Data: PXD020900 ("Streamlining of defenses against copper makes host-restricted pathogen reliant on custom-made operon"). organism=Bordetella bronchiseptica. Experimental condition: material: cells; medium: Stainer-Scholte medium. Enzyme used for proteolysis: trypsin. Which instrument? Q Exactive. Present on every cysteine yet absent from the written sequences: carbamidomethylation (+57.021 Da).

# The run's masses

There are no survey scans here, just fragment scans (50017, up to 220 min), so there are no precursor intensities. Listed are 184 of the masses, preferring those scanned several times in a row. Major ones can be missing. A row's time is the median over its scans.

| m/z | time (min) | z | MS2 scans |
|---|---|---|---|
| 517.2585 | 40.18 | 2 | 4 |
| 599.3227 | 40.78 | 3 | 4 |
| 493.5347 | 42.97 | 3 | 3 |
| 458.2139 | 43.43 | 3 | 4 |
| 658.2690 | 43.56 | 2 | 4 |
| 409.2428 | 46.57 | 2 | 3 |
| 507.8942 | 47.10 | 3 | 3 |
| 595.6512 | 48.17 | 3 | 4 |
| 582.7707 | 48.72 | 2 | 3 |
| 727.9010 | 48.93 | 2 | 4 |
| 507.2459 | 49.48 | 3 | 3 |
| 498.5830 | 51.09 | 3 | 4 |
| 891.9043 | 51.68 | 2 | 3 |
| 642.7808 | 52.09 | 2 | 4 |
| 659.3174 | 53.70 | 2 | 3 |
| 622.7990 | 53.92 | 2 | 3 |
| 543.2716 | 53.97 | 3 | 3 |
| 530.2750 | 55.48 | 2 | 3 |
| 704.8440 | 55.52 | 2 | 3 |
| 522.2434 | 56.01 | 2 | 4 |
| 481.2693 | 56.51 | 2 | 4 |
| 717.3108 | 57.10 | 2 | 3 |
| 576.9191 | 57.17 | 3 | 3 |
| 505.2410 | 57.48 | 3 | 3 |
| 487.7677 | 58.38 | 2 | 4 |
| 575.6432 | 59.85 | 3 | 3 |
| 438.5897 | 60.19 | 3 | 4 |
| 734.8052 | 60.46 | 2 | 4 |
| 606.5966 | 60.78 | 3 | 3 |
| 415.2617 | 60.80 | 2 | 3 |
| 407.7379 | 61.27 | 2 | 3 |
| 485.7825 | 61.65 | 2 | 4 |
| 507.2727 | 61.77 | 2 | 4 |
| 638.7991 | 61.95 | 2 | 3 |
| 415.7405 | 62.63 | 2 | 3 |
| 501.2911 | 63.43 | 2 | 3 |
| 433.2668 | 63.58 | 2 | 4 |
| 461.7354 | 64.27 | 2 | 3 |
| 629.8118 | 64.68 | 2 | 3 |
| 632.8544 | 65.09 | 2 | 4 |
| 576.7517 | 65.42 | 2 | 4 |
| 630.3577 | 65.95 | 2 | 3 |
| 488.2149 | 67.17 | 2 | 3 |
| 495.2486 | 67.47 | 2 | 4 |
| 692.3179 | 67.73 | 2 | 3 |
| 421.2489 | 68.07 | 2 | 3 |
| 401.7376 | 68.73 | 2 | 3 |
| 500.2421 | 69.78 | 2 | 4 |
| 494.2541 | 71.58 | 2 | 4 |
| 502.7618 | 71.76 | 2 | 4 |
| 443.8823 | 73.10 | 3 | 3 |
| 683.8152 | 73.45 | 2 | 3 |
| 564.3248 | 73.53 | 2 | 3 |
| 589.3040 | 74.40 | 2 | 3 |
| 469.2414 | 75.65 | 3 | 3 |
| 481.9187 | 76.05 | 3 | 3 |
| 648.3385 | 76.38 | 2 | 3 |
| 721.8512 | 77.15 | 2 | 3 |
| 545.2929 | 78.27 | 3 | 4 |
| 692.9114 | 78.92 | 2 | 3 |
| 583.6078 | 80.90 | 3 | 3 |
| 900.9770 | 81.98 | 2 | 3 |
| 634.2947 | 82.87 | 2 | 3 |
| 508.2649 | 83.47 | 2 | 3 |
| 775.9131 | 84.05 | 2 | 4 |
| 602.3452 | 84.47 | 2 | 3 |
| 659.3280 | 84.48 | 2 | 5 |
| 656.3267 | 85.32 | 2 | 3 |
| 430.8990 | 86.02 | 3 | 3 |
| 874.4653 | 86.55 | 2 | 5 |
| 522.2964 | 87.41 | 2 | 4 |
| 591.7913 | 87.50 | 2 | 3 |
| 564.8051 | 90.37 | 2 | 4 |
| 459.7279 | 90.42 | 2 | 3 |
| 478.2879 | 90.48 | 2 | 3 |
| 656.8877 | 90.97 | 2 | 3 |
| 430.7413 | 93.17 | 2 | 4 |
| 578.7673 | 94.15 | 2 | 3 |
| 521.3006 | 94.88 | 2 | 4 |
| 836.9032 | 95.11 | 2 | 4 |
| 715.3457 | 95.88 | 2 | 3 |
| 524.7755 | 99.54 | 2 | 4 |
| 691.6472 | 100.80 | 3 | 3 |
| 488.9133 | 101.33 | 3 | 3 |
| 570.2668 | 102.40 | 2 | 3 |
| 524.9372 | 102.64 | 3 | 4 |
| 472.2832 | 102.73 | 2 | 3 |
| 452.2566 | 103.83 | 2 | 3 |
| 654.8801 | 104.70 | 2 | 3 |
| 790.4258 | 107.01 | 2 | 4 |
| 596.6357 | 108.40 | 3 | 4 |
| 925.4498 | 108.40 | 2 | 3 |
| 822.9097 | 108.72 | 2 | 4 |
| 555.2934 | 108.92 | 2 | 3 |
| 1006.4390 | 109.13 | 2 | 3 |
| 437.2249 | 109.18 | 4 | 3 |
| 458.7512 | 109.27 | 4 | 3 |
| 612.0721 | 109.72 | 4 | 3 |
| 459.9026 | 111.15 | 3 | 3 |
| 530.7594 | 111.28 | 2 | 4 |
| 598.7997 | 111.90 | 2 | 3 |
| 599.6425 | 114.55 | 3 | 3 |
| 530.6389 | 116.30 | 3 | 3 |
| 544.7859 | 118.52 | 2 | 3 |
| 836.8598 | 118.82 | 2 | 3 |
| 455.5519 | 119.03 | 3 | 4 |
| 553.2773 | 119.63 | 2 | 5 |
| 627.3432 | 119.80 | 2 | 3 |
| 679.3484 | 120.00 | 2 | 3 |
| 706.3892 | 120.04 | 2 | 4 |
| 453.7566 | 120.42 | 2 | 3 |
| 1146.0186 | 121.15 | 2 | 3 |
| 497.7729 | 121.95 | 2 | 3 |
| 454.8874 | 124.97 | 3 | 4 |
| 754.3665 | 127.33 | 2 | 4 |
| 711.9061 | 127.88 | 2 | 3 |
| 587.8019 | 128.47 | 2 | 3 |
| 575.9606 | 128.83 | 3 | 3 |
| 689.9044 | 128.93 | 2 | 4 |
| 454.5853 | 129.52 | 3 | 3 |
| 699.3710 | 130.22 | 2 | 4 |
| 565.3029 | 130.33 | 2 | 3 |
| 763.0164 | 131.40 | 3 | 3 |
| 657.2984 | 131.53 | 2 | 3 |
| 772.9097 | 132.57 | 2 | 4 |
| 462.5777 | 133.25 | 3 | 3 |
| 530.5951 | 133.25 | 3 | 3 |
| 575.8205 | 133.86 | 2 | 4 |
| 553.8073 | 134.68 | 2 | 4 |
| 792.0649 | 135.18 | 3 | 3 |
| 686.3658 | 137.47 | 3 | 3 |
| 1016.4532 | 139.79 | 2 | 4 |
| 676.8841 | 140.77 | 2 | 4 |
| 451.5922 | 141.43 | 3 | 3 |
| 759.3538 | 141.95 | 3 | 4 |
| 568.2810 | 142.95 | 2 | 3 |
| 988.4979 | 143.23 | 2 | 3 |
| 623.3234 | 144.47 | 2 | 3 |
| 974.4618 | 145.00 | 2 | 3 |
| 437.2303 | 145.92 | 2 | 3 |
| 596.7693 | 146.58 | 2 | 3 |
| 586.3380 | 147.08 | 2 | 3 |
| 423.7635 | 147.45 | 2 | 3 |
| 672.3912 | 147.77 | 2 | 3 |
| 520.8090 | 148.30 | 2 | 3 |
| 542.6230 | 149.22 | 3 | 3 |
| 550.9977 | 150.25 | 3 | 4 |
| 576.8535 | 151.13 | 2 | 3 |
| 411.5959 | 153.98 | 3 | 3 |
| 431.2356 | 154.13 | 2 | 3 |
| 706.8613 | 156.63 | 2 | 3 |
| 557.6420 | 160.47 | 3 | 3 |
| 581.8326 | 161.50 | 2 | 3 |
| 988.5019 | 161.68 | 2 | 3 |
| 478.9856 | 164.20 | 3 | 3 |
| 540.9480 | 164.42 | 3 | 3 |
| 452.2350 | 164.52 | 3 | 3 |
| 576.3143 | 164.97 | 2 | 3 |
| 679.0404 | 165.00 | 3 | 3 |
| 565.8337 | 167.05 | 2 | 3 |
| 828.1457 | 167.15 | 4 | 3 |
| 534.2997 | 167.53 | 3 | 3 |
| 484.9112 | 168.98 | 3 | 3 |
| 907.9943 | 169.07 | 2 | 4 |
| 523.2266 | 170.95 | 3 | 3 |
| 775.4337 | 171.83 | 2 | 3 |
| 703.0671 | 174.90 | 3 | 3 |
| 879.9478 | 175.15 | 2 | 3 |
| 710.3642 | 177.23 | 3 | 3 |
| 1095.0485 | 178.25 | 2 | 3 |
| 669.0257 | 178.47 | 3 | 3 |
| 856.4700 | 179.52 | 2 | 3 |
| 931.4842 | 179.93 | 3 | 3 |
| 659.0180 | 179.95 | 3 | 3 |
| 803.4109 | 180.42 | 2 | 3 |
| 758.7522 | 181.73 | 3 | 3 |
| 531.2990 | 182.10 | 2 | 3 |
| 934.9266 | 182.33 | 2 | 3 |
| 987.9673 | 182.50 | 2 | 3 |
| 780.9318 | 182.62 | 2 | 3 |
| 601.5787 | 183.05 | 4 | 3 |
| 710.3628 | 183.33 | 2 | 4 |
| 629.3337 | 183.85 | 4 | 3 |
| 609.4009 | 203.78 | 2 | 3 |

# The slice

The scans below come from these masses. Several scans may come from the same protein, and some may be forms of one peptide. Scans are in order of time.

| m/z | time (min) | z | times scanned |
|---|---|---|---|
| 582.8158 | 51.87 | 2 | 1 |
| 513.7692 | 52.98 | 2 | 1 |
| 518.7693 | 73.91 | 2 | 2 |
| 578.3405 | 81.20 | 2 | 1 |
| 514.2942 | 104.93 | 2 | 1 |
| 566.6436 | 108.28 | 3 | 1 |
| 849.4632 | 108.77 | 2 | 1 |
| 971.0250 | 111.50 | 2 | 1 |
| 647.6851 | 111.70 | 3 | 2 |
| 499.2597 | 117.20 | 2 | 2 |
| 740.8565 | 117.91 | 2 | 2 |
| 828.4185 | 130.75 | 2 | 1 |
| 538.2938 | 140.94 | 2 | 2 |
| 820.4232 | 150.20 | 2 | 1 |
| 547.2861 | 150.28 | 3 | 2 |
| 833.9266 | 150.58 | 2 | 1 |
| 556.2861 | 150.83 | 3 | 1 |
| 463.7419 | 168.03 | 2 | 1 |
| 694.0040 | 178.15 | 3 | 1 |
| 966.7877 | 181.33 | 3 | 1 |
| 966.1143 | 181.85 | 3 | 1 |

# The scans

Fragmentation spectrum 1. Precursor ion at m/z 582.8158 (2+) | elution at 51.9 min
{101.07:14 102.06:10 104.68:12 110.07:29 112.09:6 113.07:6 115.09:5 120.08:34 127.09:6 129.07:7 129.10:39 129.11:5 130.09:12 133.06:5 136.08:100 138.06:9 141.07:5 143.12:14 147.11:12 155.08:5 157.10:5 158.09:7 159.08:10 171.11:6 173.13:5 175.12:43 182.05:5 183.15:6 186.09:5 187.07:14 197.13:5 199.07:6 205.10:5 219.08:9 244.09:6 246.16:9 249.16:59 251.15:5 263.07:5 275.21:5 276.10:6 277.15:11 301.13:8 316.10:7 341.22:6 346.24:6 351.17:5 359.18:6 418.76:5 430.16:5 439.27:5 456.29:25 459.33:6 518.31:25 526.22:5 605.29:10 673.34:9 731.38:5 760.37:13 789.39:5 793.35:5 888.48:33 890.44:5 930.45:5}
Matched peaks: 147.11 is y(1)+ +K, 275.21 is y(2)+ +K, 346.24 is y(3)+ +A, 459.33 is y(4)+ +L, 888.48 is y(8)+, 277.15 is b(2)+ +YI, 129.10 is y(1)-H2O+, 130.09 is y(1)-NH3+, 249.16 is a(2)+, 430.16 is int ADNE, 102.06 is immonium E, 136.08 is immonium Y
Shortlist:
1) YIADNELAKK - 99%
From: DNA gyrase subunit B (gyrB, A0ABR4RHH0)

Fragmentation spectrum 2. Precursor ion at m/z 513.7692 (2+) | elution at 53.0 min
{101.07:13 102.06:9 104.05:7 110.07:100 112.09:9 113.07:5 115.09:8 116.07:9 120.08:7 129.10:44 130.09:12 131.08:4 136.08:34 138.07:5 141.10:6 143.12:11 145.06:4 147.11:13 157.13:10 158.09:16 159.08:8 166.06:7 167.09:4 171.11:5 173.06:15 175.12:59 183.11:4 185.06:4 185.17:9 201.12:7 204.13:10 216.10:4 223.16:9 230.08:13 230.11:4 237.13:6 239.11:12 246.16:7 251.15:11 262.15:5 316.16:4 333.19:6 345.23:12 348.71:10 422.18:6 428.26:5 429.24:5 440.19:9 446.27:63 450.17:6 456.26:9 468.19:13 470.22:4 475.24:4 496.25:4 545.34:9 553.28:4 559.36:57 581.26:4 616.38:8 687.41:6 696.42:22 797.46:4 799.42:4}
Matched peaks: 175.12 is y(1)+ +R, 345.23 is y(3)+ +GL, 446.27 is y(4)+ +T, 559.36 is y(5)+ +L, 696.42 is y(6)+ +H, 348.71 is y(6)++, 797.46 is y(7)+ +T, 456.26 is y(9)++ +GG, 173.06 is b(2)+ +DG, 230.08 is b(3)+ +G, 468.19 is b(5)+ +TH, 581.26 is b(6)+ +L, 158.09 is y(1)-NH3+, 428.26 is y(4)-H2O+, 429.24 is y(4)-NH3+, 450.17 is b(5)-H2O+, 145.06 is a(2)+, 440.19 is a(5)+, 553.28 is a(6)+, 131.08 is int GT-CO, 143.12 is int GL-CO, 159.08 is int GT, 171.11 is int GL, 216.10 is int GGT, 223.16 is int HL-CO, 239.11 is int TH, 251.15 is int HL, 110.07 is immonium H, 112.09 is immonium R-NH3
Shortlist:
1) DGGTHLTGLR - 99%
From: DNA gyrase subunit B (gyrB, A0ABR4RHH0)
Further peaks fit a co-eluting peptide: VHTHYSQAAVITGR [z=3] - 237.13 is b(2)+, 333.19 is y(3)+, 475.24 is b(4)+, 545.34 is y(5)+, 616.38 is y(6)+, 687.41 is y(7)+

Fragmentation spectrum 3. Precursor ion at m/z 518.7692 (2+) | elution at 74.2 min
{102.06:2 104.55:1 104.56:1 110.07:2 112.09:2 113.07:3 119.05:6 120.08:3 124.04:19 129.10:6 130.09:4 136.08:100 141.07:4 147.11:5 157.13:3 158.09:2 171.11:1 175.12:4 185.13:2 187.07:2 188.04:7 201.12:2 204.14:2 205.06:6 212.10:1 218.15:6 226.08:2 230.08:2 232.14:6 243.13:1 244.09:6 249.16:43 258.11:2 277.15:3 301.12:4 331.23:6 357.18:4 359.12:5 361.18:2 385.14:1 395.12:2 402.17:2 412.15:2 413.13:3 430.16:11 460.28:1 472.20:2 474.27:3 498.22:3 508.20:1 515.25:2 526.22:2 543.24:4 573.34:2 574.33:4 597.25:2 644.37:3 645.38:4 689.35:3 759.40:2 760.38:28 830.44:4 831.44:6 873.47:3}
Compared with scan 1, this peptide measures about 128.09 Da lighter. The peaks in common include that scan's b(2)+ and y(1)+. Shifted by that mass: scan 1's y(3)+ to 218.15 (y(2)+ here), y(4)+ to 331.23 (y(3)+ here), y(8)+ to 760.38 (y(7)+ here).
Matched peaks: 147.11 is y(1)+ +K, 218.15 is y(2)+ +A, 331.23 is y(3)+ +L, 460.28 is y(4)+ +E, 689.35 is y(6)+ +DN, 760.38 is y(7)+ +A, 873.47 is y(8)+ +I, 277.15 is b(2)+ +YI, 129.10 is y(1)-H2O+, 130.09 is y(1)-NH3+, 201.12 is y(2)-NH3+, 249.16 is a(2)+, 157.13 is int IA-CO, 185.13 is int IA, 187.07 is int AD, 226.08 is int NE-H2O, 230.08 is int DN, 243.13 is int EL, 244.09 is int NE, 301.12 is int ADN, 357.18 is int NEL, 359.12 is int DNE, 430.16 is int ADNE, 472.20 is int DNEL, 102.06 is immonium E, 136.08 is immonium Y
Shortlist:
1) YIADNELAK - 99%
From: DNA gyrase subunit B (gyrB, A0ABR4RHH0)

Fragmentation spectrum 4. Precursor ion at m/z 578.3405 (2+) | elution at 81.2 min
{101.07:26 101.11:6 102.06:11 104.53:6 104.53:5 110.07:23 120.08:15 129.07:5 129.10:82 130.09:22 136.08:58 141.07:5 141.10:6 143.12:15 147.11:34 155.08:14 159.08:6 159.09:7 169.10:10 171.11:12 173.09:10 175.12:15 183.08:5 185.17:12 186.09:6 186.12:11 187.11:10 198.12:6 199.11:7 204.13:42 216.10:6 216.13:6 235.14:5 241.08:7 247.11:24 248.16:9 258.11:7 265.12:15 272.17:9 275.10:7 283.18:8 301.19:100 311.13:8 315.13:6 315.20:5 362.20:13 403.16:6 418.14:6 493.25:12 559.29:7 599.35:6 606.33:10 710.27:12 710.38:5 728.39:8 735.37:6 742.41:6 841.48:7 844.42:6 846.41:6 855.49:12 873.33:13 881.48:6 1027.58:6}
Matched peaks: 147.11 is y(1)+ +K, 204.13 is y(2)+ +G, 301.19 is y(3)+ +P, 599.35 is y(7)+, 728.39 is y(8)+ +E, 841.48 is y(9)+ +L, 1027.58 is y(11)+ +SV, 216.13 is b(2)+ +KS, 315.20 is b(3)+ +V, 742.41 is b(8)+, 855.49 is b(9)+ +L, 129.10 is y(1)-H2O+, 130.09 is y(1)-NH3+, 186.12 is y(2)-H2O+, 187.11 is y(2)-NH3+, 283.18 is y(3)-H2O+, 710.38 is y(8)-H2O+, 198.12 is b(2)-H2O+, 199.11 is b(2)-NH3+, 101.11 is a(1)+, 186.09 is int GAG, 258.11 is int EGA, 315.13 is int EGAG, 102.06 is immonium E
Shortlist:
1) KSVLEGAGLPGK - 99%
From: DNA gyrase subunit B (gyrB, A0ABR4RHH0)

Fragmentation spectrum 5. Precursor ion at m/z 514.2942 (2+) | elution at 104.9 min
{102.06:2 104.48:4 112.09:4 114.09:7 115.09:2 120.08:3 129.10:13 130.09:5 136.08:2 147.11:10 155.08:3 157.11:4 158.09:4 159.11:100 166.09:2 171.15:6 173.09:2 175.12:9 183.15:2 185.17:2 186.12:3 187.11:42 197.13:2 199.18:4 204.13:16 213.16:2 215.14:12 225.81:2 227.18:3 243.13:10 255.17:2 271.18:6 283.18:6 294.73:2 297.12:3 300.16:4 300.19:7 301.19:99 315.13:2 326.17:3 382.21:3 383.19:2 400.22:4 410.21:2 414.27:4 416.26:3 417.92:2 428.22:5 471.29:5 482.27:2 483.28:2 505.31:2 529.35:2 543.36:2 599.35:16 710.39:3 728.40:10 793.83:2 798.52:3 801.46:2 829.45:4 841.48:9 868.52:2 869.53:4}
Compared with scan 4, this peptide measures about 128.09 Da lighter. Recurring here: that scan's y(1)+, y(2)+, y(3)+, y(7)+, y(8)+ and y(9)+. Shifted by that mass: scan 4's b(3)+ to 187.11 (b(2)+ here).
Matched peaks: 147.11 is y(1)+ +K, 204.13 is y(2)+ +G, 301.19 is y(3)+ +P, 414.27 is y(4)+ +L, 471.29 is y(5)+ +G, 599.35 is y(7)+ +GA, 728.40 is y(8)+ +E, 841.48 is y(9)+ +L, 187.11 is b(2)+ +SV, 300.19 is b(3)+ +L, 129.10 is y(1)-H2O+, 130.09 is y(1)-NH3+, 186.12 is y(2)-H2O+, 283.18 is y(3)-H2O+, 710.39 is y(8)-H2O+, 159.11 is a(2)+, 155.08 is int PG, 185.17 is int VL-CO, 213.16 is int VL, 215.14 is int LE-CO, 243.13 is int LE, 300.16 is int LEG, 315.13 is int EGAG, 102.06 is immonium E
Shortlist:
1) SVLEGAGLPGK - 99%
From: DNA gyrase subunit B (gyrB, A0ABR4RHH0)

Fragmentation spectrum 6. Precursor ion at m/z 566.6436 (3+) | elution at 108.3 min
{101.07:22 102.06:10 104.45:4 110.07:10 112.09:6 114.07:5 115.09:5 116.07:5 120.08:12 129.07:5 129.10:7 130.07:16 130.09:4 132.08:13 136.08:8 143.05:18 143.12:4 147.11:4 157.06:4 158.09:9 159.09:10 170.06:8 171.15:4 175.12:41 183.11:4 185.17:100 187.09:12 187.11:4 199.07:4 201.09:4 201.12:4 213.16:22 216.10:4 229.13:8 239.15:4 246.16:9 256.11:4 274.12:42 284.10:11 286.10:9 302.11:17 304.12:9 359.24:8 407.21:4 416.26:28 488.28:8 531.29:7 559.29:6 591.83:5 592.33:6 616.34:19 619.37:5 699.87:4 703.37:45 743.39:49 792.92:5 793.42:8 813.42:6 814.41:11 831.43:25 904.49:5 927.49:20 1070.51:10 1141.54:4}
Matched peaks: 175.12 is y(1)+ +R, 246.16 is y(2)+ +A, 416.26 is y(4)+ +AV, 531.29 is y(5)+ +D, 927.49 is y(9)+, 591.83 is y(11)++ +VR, 699.87 is y(13)++ +SE, 743.39 is y(14)++ +S, 792.92 is y(15)++ +V, 213.16 is b(2)+ +LV, 158.09 is y(1)-NH3+, 229.13 is y(2)-NH3+, 813.42 is y(8)-NH3+, 407.21 is y(8)-NH3++, 185.17 is a(2)+, 187.11 is int VS, 286.10 is int SSE-H2O, 304.12 is int SSE, 102.06 is immonium E, 112.09 is immonium R-NH3, 592.33 is y(11)++ iso1, 793.42 is y(15)++ iso1
Shortlist:
1) LVSSEVRPAVEDAVAR - 99%
From: DNA gyrase subunit B (gyrB, A0ABR4RHH0)
Further peaks fit a co-eluting peptide: DWQSGAELAR [z=2] - 302.11 is b(2)+, 359.24 is y(3)+, 488.28 is y(4)+, 616.34 is y(6)+, 703.37 is y(7)+, 831.43 is y(8)+

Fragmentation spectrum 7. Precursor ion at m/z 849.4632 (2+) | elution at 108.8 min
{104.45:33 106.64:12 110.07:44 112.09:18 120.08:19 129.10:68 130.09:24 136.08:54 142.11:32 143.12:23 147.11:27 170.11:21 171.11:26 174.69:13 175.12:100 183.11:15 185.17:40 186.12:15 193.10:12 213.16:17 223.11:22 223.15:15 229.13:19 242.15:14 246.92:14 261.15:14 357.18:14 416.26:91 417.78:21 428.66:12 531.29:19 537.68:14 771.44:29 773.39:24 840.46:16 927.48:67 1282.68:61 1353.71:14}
Same neutral mass as scan 6, at another charge and at about the same time. The peaks in common include that scan's b(2)+, y(1)+, y(4)+, y(5)+ and y(9)+.
Matched peaks: 175.12 is y(1)+ +R, 416.26 is y(4)+ +AVA, 531.29 is y(5)+ +D, 927.48 is y(9)+, 213.16 is b(2)+ +LV, 771.44 is b(7)+, 1282.68 is b(12)+, 1353.71 is b(13)+ +A, 229.13 is y(2)-NH3+, 185.17 is a(2)+, 840.46 is precursor-H2O++, 143.12 is int AV-CO, 171.11 is int AV, 242.15 is int AVA, 357.18 is int DAVA, 112.09 is immonium R-NH3
Shortlist:
1) LVSSEVRPAVEDAVAR - 90%
From: DNA gyrase subunit B (gyrB, A0ABR4RHH0)

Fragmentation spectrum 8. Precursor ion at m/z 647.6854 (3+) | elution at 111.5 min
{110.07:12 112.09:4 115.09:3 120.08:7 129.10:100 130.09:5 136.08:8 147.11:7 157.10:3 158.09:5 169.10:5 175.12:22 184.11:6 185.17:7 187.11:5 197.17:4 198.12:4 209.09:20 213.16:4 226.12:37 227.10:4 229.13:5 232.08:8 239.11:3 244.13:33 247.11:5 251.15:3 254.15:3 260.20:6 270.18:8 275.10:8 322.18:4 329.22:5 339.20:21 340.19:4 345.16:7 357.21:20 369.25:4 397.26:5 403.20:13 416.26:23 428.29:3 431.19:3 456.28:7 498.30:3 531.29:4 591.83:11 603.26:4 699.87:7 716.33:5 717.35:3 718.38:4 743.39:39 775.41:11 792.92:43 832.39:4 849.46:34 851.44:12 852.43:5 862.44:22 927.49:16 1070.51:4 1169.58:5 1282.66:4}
Against scan 7, this peptide measures about 243.12 Da heavier. Recurring here: that scan's y(1)+, y(4)+, y(5)+ and y(9)+. Moved by the same mass: that scan's b(2)+ to 456.28 (b(4)+ here).
Matched peaks: 175.12 is y(1)+ +R, 416.26 is y(4)+ +AVA, 531.29 is y(5)+ +D, 927.49 is y(9)+, 699.87 is y(13)++, 743.39 is y(14)++ +S, 792.92 is y(15)++ +V, 849.46 is y(16)++ +L, 244.13 is b(2)+ +DK, 357.21 is b(3)+ +L, 456.28 is b(4)+ +V, 591.83 is b(11)++, 158.09 is y(1)-NH3+, 229.13 is y(2)-NH3+, 226.12 is b(2)-H2O+, 227.10 is b(2)-NH3+, 339.20 is b(3)-H2O+, 340.19 is b(3)-NH3+, 329.22 is a(3)+, 428.29 is a(4)+, 169.10 is int PA, 185.17 is int LV-CO, 187.11 is int VS, 213.16 is int LV, 112.09 is immonium R-NH3
Shortlist:
1) DKLVSSEVRPAVEDAVAR - 99%
From: DNA gyrase subunit B (gyrB, A0ABR4RHH0)

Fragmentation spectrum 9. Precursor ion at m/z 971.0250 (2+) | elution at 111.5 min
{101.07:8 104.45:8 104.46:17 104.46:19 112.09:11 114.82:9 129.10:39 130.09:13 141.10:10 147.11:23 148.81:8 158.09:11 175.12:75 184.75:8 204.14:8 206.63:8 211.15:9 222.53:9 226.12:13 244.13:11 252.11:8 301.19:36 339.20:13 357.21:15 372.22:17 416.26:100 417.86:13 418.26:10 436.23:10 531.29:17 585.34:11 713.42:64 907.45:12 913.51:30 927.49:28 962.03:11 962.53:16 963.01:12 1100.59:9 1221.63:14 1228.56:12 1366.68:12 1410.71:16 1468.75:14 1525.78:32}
The same neutral mass as scan 8, at another charge and at about the same time. Shared peaks include that scan's b(2)+, b(3)+, y(1)+, y(4)+, y(5)+ and y(9)+.
Matched peaks: 175.12 is y(1)+ +R, 416.26 is y(4)+ +AVA, 531.29 is y(5)+ +D, 927.49 is y(9)+, 913.51 is y(17)++, 244.13 is b(2)+ +DK, 357.21 is b(3)+ +L, 1525.78 is b(14)+, 158.09 is y(1)-NH3+, 1468.75 is y(14)-NH3+, 226.12 is b(2)-H2O+, 339.20 is b(3)-H2O+, 962.03 is precursor-H2O++, 112.09 is immonium R-NH3, 962.53 is precursor-H2O++ iso1
Shortlist:
1) DKLVSSEVRPAVEDAVAR - 90%
From: DNA gyrase subunit B (gyrB, A0ABR4RHH0)

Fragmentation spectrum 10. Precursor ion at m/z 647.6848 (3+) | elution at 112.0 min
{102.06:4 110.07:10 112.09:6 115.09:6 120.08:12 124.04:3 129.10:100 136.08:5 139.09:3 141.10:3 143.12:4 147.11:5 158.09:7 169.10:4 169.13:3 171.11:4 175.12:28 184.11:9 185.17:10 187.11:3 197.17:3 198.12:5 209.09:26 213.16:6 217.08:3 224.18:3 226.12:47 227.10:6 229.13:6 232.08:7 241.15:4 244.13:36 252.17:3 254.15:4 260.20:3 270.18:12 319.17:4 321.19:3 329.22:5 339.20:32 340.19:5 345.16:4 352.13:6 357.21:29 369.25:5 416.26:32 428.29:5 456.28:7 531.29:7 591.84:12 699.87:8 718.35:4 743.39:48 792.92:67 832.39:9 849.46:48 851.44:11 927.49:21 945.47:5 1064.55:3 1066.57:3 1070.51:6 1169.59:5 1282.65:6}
The same precursor as scan 8. The peaks in common include scan 8's y(1)+, y(4)+, y(5)+, y(9)+, y(13)++, y(14)++, y(15)++ and y(16)++.
Matched peaks: 175.12 is y(1)+ +R, 416.26 is y(4)+ +AVA, 531.29 is y(5)+ +D, 927.49 is y(9)+, 699.87 is y(13)++, 743.39 is y(14)++ +S, 792.92 is y(15)++ +V, 849.46 is y(16)++ +L, 244.13 is b(2)+ +DK, 357.21 is b(3)+ +L, 456.28 is b(4)+ +V, 158.09 is y(1)-NH3+, 229.13 is y(2)-NH3+, 1066.57 is y(10)-NH3+, 226.12 is b(2)-H2O+, 227.10 is b(2)-NH3+, 339.20 is b(3)-H2O+, 340.19 is b(3)-NH3+, 329.22 is a(3)+, 428.29 is a(4)+, 141.10 is int PA-CO, 143.12 is int AV-CO, 169.10 is int PA, 171.11 is int AV, 185.17 is int LV-CO, 187.11 is int VS, 213.16 is int LV, 217.08 is int SE, 102.06 is immonium E, 112.09 is immonium R-NH3
Shortlist:
1) DKLVSSEVRPAVEDAVAR - 99%
From: DNA gyrase subunit B (gyrB, A0ABR4RHH0)

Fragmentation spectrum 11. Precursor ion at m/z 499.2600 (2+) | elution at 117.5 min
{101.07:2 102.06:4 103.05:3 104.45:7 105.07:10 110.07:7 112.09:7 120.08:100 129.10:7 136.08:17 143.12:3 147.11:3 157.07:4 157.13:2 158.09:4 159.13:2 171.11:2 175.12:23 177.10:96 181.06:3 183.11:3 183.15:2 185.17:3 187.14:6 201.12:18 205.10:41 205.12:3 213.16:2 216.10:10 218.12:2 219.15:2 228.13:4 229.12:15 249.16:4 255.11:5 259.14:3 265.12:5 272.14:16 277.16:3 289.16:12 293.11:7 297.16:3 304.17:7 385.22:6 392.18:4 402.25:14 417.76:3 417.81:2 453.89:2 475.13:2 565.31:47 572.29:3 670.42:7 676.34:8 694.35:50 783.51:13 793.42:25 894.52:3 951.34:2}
Matched peaks: 175.12 is y(1)+ +R, 289.16 is y(2)+ +N, 402.25 is y(3)+ +I, 565.31 is y(4)+ +Y, 694.35 is y(5)+ +E, 793.42 is y(6)+ +V, 205.10 is b(2)+ +GF, 304.17 is b(3)+ +V, 158.09 is y(1)-NH3+, 272.14 is y(2)-NH3+, 385.22 is y(3)-NH3+, 676.34 is y(5)-H2O+, 177.10 is a(2)+, 201.12 is int VE-CO, 228.13 is int IN, 229.12 is int VE, 249.16 is int YI-CO, 265.12 is int EY-CO, 277.16 is int YI, 293.11 is int EY, 392.18 is int VEY, 102.06 is immonium E, 112.09 is immonium R-NH3, 120.08 is immonium F, 136.08 is immonium Y
Shortlist:
1) GFVEYINR - 99%
From: DNA gyrase subunit B (gyrB, A0ABR4RHH0)

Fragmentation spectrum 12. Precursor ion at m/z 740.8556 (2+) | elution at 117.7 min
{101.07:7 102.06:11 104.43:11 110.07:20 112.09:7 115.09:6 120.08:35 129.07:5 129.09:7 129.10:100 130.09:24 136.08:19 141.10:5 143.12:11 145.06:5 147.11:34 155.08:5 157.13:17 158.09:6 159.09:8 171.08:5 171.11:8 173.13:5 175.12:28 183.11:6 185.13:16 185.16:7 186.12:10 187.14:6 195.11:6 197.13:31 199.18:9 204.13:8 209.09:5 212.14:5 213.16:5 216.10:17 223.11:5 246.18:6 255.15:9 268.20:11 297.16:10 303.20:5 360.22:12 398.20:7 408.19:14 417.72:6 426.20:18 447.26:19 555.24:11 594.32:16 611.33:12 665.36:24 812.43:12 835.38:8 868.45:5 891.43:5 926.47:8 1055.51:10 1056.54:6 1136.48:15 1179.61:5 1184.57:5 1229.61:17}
Matched peaks: 147.11 is y(1)+ +K, 246.18 is y(2)+ +V, 303.20 is y(3)+ +G, 360.22 is y(4)+ +G, 447.26 is y(5)+ +S, 594.32 is y(6)+ +F, 665.36 is y(7)+ +A, 812.43 is y(8)+ +F, 926.47 is y(9)+ +N, 1055.51 is y(10)+ +E, 297.16 is b(3)+ +(-17.03)-QGK, 426.20 is b(4)+ +E, 555.24 is b(5)+ +E, 129.10 is y(1)-H2O+, 130.09 is y(1)-NH3+, 398.20 is y(8)-NH3++, 408.19 is b(4)-H2O+, 101.07 is immonium Q, 102.06 is immonium E, 120.08 is immonium F
Shortlist:
1) (-17.03)-QGKEENFAFSGGVK - 99%
From: DNA gyrase subunit B (gyrB, A0ABR4RHH0)

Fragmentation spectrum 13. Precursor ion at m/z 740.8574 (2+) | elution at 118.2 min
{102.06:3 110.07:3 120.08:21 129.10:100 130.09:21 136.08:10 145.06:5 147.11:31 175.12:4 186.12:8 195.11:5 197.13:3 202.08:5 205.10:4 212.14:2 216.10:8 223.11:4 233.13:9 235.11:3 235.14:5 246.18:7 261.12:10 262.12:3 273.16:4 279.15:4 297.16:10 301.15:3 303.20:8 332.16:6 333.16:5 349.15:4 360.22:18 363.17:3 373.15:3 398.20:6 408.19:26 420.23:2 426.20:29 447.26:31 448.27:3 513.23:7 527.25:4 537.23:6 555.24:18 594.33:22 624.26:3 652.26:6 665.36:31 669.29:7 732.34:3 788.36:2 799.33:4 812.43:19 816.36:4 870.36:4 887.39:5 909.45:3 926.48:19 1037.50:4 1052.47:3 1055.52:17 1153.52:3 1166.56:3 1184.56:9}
The same precursor as scan 12. Recurring here: scan 12's y(3)+, y(4)+, y(5)+, y(6)+, y(7)+, y(8)+, y(9)+ and y(10)+.
Matched peaks: 147.11 is y(1)+ +K, 246.18 is y(2)+ +V, 303.20 is y(3)+ +G, 360.22 is y(4)+ +G, 447.26 is y(5)+ +S, 594.33 is y(6)+ +F, 665.36 is y(7)+ +A, 812.43 is y(8)+ +F, 926.48 is y(9)+ +N, 1055.52 is y(10)+ +E, 1184.56 is y(11)+ +E, 297.16 is b(3)+ +(-17.03)-QGK, 426.20 is b(4)+ +E, 555.24 is b(5)+ +E, 669.29 is b(6)+ +N, 816.36 is b(7)+ +F, 887.39 is b(8)+ +A, 129.10 is y(1)-H2O+, 130.09 is y(1)-NH3+, 398.20 is y(8)-NH3++, 909.45 is y(9)-NH3+, 1166.56 is y(11)-H2O+, 279.15 is b(3)-H2O+, 408.19 is b(4)-H2O+, 537.23 is b(5)-H2O+, 652.26 is b(6)-NH3+, 799.33 is b(7)-NH3+, 870.36 is b(8)-NH3+, 527.25 is a(5)+, 788.36 is a(7)+, 732.34 is precursor-NH3++, 145.06 is int SG, 186.12 is int GK, 202.08 is int SGG, 235.11 is int FS, 262.12 is int NF, 301.15 is int SGGV, 333.16 is int NFA, 349.15 is int FSGG, 363.17 is int AFSG, 102.06 is immonium E, 120.08 is immonium F
Shortlist:
1) (-17.03)-QGKEENFAFSGGVK - 99%
From: DNA gyrase subunit B (gyrB, A0ABR4RHH0)

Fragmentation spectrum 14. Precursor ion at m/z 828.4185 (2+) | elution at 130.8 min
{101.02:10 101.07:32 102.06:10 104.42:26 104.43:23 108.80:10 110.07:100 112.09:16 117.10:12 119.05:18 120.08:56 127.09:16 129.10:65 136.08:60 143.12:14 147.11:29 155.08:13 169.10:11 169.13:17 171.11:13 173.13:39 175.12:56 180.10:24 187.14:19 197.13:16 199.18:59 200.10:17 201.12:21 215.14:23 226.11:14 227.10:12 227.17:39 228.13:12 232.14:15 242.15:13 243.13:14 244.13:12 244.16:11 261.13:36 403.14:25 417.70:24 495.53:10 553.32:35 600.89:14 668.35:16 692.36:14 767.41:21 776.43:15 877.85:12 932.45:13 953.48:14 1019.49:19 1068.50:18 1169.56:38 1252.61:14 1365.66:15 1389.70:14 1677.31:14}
Matched peaks: 175.12 is y(1)+ +R, 553.32 is y(5)+, 668.35 is y(6)+ +D, 767.41 is y(7)+ +V, 953.48 is y(9)+ +AD, 1068.50 is y(10)+ +D, 1169.56 is y(11)+ +T, 227.17 is b(2)+ +LI, 199.18 is a(2)+, 403.14 is int TDAD, 110.07 is immonium H, 112.09 is immonium R-NH3
Shortlist:
1) LIIM(+15.99)TDADVDGAHIR - 90%
From: DNA gyrase subunit B (gyrB, A0ABR4RHH0)

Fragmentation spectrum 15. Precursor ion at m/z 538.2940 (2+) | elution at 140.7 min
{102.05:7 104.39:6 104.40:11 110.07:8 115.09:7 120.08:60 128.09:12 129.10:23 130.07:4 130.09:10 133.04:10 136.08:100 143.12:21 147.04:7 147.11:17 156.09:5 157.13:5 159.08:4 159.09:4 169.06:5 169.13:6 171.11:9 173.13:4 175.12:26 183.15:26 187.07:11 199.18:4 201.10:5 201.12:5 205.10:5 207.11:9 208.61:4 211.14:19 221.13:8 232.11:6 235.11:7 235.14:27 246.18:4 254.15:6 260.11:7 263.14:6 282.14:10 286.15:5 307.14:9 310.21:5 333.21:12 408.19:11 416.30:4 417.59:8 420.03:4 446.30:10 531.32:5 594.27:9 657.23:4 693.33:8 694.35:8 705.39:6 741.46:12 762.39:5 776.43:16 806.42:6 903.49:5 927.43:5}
Matched peaks: 147.11 is y(1)+ +K, 246.18 is y(2)+ +V, 333.21 is y(3)+ +S, 446.30 is y(4)+ +L, 705.39 is y(6)+ +CV, 776.43 is y(7)+ +A, 187.07 is b(2)+ +EG, 129.10 is y(1)-H2O+, 130.09 is y(1)-NH3+, 169.06 is b(2)-H2O+, 282.14 is b(3)-H2O+, 102.05 is a(1)+, 159.08 is a(2)+, 133.04 is immonium C(cam)
Shortlist:
1) EGLACVLSVK - 99%
From: DNA gyrase subunit B (gyrB, A0ABR4RHH0)

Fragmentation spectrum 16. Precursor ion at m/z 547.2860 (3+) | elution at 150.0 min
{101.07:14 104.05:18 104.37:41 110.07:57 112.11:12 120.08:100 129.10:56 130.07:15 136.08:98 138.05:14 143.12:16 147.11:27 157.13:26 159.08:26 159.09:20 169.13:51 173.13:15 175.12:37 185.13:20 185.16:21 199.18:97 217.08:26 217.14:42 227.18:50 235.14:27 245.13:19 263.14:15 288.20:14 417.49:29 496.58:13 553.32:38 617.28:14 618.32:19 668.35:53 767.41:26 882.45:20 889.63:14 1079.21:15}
Relative to scan 14, this peptide measures about 15.99 Da lighter. Shared peaks include that scan's b(2)+, y(1)+, y(5)+, y(6)+ and y(7)+.
Matched peaks: 175.12 is y(1)+ +R, 288.20 is y(2)+ +I, 553.32 is y(5)+ +GAH, 668.35 is y(6)+ +D, 767.41 is y(7)+ +V, 882.45 is y(8)+ +D, 227.18 is b(2)+ +LI, 199.18 is a(2)+, 104.05 is immonium M, 110.07 is immonium H
Shortlist:
1) LIIMTDADVDGAHIR - 99%
From: DNA gyrase subunit B (gyrB, A0ABR4RHH0)

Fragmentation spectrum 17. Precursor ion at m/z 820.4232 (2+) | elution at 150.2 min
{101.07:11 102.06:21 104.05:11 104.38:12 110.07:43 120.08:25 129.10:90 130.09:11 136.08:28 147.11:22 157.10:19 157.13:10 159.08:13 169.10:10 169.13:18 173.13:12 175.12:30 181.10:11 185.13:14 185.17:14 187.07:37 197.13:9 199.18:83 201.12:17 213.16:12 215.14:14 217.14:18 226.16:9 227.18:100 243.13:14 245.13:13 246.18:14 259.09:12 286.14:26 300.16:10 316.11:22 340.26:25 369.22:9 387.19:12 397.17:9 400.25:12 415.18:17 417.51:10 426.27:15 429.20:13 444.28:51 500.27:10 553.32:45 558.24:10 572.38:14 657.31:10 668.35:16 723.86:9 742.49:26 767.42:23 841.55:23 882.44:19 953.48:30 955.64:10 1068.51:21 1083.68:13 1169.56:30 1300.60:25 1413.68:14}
Same neutral mass as scan 16, in a different charge state and at about the same time. Recurring here: that scan's b(2)+, y(1)+, y(5)+, y(6)+, y(7)+ and y(8)+.
Matched peaks: 175.12 is y(1)+ +R, 553.32 is y(5)+, 668.35 is y(6)+ +D, 767.42 is y(7)+ +V, 882.44 is y(8)+ +D, 953.48 is y(9)+ +A, 1068.51 is y(10)+ +D, 1169.56 is y(11)+ +T, 1300.60 is y(12)+ +M, 1413.68 is y(13)+ +I, 227.18 is b(2)+ +LI, 340.26 is b(3)+ +I, 199.18 is a(2)+, 286.14 is int ADV, 104.05 is immonium M, 110.07 is immonium H
Shortlist:
1) LIIMTDADVDGAHIR - 99%
From: DNA gyrase subunit B (gyrB, A0ABR4RHH0)

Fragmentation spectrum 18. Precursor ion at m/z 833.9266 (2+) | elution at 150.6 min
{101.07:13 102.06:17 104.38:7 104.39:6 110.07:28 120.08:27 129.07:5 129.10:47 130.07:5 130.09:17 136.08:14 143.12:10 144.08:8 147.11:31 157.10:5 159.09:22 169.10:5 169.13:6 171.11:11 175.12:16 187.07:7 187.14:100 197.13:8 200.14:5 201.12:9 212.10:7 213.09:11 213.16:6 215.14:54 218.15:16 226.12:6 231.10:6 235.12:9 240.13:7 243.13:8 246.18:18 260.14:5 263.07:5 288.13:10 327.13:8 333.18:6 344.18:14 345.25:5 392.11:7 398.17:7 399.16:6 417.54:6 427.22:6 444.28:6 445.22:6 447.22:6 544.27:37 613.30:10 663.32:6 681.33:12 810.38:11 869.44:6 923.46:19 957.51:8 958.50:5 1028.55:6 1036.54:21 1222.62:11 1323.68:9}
Matched peaks: 147.11 is y(1)+ +K, 218.15 is y(2)+ +A, 333.18 is y(3)+ +D, 447.22 is y(4)+ +N, 544.27 is y(5)+ +P, 681.33 is y(6)+ +H, 810.38 is y(7)+ +E, 923.46 is y(8)+ +L, 1036.54 is y(9)+ +L, 1222.62 is y(10)+ +W, 1323.68 is y(11)+ +T, 215.14 is b(2)+ +TL, 344.18 is b(3)+ +E, 445.22 is b(4)+ +T, 129.10 is y(1)-H2O+, 130.09 is y(1)-NH3+, 200.14 is y(2)-H2O+, 201.12 is y(2)-NH3+, 663.32 is y(6)-H2O+, 197.13 is b(2)-H2O+, 427.22 is b(4)-H2O+, 613.30 is b(5)-H2O+, 187.14 is a(2)+, 187.07 is int DA, 212.10 is int PN, 213.09 is int ET-H2O, 231.10 is int ET, 235.12 is int HP, 243.13 is int LE, 260.14 is int TW-CO, 288.13 is int TW, 327.13 is int PND, 398.17 is int PNDA, 102.06 is immonium E, 110.07 is immonium H, 159.09 is immonium W
Shortlist:
1) TLETWLLEHPNDAK - 99%
From: DNA gyrase subunit B (gyrB, A0ABR4RHH0)

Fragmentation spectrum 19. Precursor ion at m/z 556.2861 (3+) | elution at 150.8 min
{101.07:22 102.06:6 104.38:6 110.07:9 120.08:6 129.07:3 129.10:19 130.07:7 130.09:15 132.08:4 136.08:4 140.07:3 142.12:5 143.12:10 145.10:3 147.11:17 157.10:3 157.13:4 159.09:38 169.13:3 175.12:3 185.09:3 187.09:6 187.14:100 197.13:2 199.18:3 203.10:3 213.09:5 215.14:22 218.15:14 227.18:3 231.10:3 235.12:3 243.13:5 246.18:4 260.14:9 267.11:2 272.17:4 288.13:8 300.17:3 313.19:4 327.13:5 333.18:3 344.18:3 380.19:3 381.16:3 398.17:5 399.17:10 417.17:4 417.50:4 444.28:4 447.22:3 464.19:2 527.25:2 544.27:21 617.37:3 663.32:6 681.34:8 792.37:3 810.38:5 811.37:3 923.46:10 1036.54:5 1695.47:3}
Same neutral mass as scan 18, at another charge and at about the same time. Recurring here: scan 18's y(2)+, y(3)+, y(4)+, y(5)+, y(6)+, y(7)+, y(8)+ and y(9)+.
Matched peaks: 147.11 is y(1)+ +K, 218.15 is y(2)+ +A, 333.18 is y(3)+ +D, 447.22 is y(4)+ +N, 544.27 is y(5)+ +P, 681.34 is y(6)+ +H, 810.38 is y(7)+ +E, 923.46 is y(8)+ +L, 1036.54 is y(9)+ +L, 215.14 is b(2)+ +TL, 344.18 is b(3)+ +E, 129.10 is y(1)-H2O+, 130.09 is y(1)-NH3+, 527.25 is y(5)-NH3+, 663.32 is y(6)-H2O+, 792.37 is y(7)-H2O+, 197.13 is b(2)-H2O+, 187.14 is a(2)+, 199.18 is int LL-CO, 203.10 is int ET-CO, 213.09 is int ET-H2O, 227.18 is int LL, 231.10 is int ET, 235.12 is int HP, 243.13 is int LE, 260.14 is int TW-CO, 267.11 is int EH, 272.17 is int WL-CO, 288.13 is int TW, 300.17 is int WL, 327.13 is int PND, 380.19 is int LEH, 398.17 is int PNDA, 464.19 is int HPND, 102.06 is immonium E, 110.07 is immonium H, 159.09 is immonium W
Shortlist:
1) TLETWLLEHPNDAK - 99%
From: DNA gyrase subunit B (gyrB, A0ABR4RHH0)

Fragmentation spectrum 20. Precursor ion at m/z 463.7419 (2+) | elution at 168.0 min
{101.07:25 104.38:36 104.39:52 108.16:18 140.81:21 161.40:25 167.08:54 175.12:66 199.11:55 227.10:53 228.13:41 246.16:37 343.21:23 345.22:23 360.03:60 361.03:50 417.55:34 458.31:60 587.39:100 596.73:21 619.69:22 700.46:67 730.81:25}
Matched peaks: 175.12 is y(1)+ +R, 246.16 is y(2)+ +A, 345.22 is y(3)+ +V, 458.31 is y(4)+ +L, 101.07 is immonium Q
Shortlist:
1) (-17.03)-QMPELVAR - 90%
From: DNA gyrase subunit B (gyrB, A0ABR4RHH0)

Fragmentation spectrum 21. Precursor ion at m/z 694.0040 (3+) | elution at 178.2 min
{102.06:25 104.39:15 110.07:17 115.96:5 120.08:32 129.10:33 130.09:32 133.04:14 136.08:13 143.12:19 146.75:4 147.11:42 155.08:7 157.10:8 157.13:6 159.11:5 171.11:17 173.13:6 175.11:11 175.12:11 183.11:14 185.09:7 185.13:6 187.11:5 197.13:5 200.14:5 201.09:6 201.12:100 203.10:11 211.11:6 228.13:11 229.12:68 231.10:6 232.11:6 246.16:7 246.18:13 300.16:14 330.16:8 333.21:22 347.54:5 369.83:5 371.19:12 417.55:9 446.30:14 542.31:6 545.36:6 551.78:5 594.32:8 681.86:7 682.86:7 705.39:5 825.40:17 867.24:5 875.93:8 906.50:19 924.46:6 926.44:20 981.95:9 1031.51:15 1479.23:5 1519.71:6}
Against scan 15, this peptide measures about 1004.42 Da heavier. Recurring here: scan 15's y(1)+, y(2)+, y(3)+, y(4)+ and y(6)+.
Matched peaks: 147.11 is y(1)+ +K, 246.18 is y(2)+ +V, 333.21 is y(3)+ +S, 446.30 is y(4)+ +L, 545.36 is y(5)+ +V, 705.39 is y(6)+ +C, 681.86 is y(12)++, 825.40 is y(15)++ +GDD, 875.93 is y(16)++ +T, 926.44 is y(17)++ +T, 229.12 is b(2)+ +VE, 330.16 is b(3)+ +T, 129.10 is y(1)-H2O+, 130.09 is y(1)-NH3+, 981.95 is y(18)-H2O++, 211.11 is b(2)-H2O+, 201.12 is a(2)+, 143.12 is int GL-CO, 157.13 is int LA-CO, 159.11 is int SV-CO, 171.11 is int GL, 175.11 is int TT-CO, 185.09 is int TT-H2O, 185.13 is int LA, 187.11 is int SV, 203.10 is int TT, 231.10 is int ET, 300.16 is int EGL, 371.19 is int EGLA, 102.06 is immonium E, 133.04 is immonium C(cam)
Shortlist:
1) VETTGDDMREGLACVLSVK - 99%
From: DNA gyrase subunit B (gyrB, A0ABR4RHH0)

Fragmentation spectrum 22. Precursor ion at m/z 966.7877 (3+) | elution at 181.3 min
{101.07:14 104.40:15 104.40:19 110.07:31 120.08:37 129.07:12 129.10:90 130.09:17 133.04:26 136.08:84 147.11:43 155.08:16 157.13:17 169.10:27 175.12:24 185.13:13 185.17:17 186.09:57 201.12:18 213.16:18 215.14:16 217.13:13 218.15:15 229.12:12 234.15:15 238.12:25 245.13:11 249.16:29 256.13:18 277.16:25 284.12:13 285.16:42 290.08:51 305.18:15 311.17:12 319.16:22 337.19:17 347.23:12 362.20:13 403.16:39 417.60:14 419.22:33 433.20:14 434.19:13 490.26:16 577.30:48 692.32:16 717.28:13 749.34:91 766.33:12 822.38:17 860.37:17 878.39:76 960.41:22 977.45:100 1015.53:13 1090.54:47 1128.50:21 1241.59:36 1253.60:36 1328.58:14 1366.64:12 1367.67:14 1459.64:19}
Matched peaks: 147.11 is y(1)+ +K, 218.15 is y(2)+ +A, 305.18 is y(3)+ +S, 362.20 is y(4)+ +G, 419.22 is y(5)+ +G, 490.26 is y(6)+ +A, 577.30 is y(7)+ +S, 692.32 is y(8)+ +D, 749.34 is y(9)+ +G, 878.39 is y(10)+ +E, 977.45 is y(11)+ +V, 1090.54 is y(12)+ +I, 1253.60 is y(13)+ +Y, 185.13 is b(2)+ +LA, 960.41 is b(8)+, 1128.50 is b(10)+ +PA, 1241.59 is b(11)+ +L, 822.38 is b(14)++ +CEL, 129.10 is y(1)-H2O+, 130.09 is y(1)-NH3+, 201.12 is y(2)-NH3+, 860.37 is y(10)-H2O+, 157.13 is a(2)+, 129.07 is int AG, 169.10 is int PA, 185.17 is int IV-CO, 186.09 is int AGG, 213.16 is int IV, 229.12 is int VE, 249.16 is int LY-CO, 277.16 is int LY, 284.12 is int DPA, 290.08 is int CE, 101.07 is immonium Q, 133.04 is immonium C(cam), 136.08 is immonium Y
Shortlist:
1) LADCQEKDPALCELYIVEGDSAGGSAK via the M+2 peak - 99%
From: DNA gyrase subunit B (gyrB, A0ABR4RHH0)

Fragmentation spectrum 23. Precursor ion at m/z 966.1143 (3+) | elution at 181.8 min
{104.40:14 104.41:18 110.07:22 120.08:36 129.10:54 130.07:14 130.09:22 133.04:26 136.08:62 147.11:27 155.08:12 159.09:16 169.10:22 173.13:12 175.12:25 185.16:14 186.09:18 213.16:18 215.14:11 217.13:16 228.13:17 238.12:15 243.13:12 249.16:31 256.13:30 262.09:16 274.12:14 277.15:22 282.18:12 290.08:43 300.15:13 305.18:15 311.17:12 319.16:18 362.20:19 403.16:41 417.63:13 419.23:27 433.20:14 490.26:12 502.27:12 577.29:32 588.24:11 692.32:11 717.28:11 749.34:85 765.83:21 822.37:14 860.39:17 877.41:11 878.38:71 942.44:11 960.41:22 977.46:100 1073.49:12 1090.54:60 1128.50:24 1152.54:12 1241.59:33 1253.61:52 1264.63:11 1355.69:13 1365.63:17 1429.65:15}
Matched peaks: 147.11 is y(1)+ +K, 305.18 is y(3)+ +SA, 362.20 is y(4)+ +G, 419.23 is y(5)+ +G, 490.26 is y(6)+ +A, 577.29 is y(7)+ +S, 692.32 is y(8)+ +D, 749.34 is y(9)+ +G, 878.38 is y(10)+ +E, 977.46 is y(11)+ +V, 1090.54 is y(12)+ +I, 1253.61 is y(13)+ +Y, 300.15 is b(3)+ +LAD, 588.24 is b(5)+ +CQ, 717.28 is b(6)+ +E, 960.41 is b(8)+ +KD, 1128.50 is b(10)+ +PA, 1241.59 is b(11)+ +L, 765.83 is b(13)++ +CE, 822.37 is b(14)++ +L, 129.10 is y(1)-H2O+, 130.09 is y(1)-NH3+, 169.10 is int PA, 185.16 is int IV-CO, 186.09 is int AGG, 213.16 is int IV, 215.14 is int EL-CO, 243.13 is int EL, 249.16 is int LY-CO, 262.09 is int CE-CO, 274.12 is int LC, 277.15 is int LY, 282.18 is int PAL, 290.08 is int CE, 133.04 is immonium C(cam), 136.08 is immonium Y
Shortlist:
1) LADCQEKDPALCELYIVEGDSAGGSAK - 99%
From: DNA gyrase subunit B (gyrB, A0ABR4RHH0)

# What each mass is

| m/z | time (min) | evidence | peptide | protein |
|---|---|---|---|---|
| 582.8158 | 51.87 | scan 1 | YIADNELAKK | gyrB |
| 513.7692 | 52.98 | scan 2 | DGGTHLTGLR | gyrB |
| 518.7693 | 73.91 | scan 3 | YIADNELAK | gyrB |
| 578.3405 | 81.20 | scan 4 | KSVLEGAGLPGK | gyrB |
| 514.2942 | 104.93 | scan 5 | SVLEGAGLPGK | gyrB |
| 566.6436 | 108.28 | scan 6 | LVSSEVRPAVEDAVAR | gyrB |
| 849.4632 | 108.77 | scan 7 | LVSSEVRPAVEDAVAR | gyrB |
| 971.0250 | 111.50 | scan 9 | DKLVSSEVRPAVEDAVAR | gyrB |
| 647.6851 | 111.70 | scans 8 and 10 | DKLVSSEVRPAVEDAVAR | gyrB |
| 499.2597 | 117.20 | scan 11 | GFVEYINR | gyrB |
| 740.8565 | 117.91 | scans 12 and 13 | (-17.03)-QGKEENFAFSGGVK | gyrB |
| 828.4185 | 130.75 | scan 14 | LIIM(+15.99)TDADVDGAHIR | gyrB |
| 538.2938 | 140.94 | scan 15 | EGLACVLSVK | gyrB |
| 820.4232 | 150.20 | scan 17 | LIIMTDADVDGAHIR | gyrB |
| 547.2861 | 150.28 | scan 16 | LIIMTDADVDGAHIR | gyrB |
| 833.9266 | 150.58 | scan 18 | TLETWLLEHPNDAK | gyrB |
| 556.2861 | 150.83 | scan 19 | TLETWLLEHPNDAK | gyrB |
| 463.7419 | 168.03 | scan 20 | (-17.03)-QMPELVAR | gyrB |
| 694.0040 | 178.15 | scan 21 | VETTGDDMREGLACVLSVK | gyrB |
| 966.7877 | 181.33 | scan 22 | LADCQEKDPALCELYIVEGDSAGGSAK via the M+2 peak | gyrB |
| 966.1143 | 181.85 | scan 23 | LADCQEKDPALCELYIVEGDSAGGSAK | gyrB |

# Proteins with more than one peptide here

- Scans 1, 2, 3, 4, 5, 6, 7, 8, 9, 10, 11, 12, 13, 14, 15, 16, 17, 18, 19, 20, 21, 22 and 23: 15 peptides of DNA gyrase subunit B (gyrB, A0ABR4RHH0). These scans cover residues 220-241, 291-300, 310-319, 322-340, 352-383, 409-447, 506-520 and 530-537 of its 817 residues.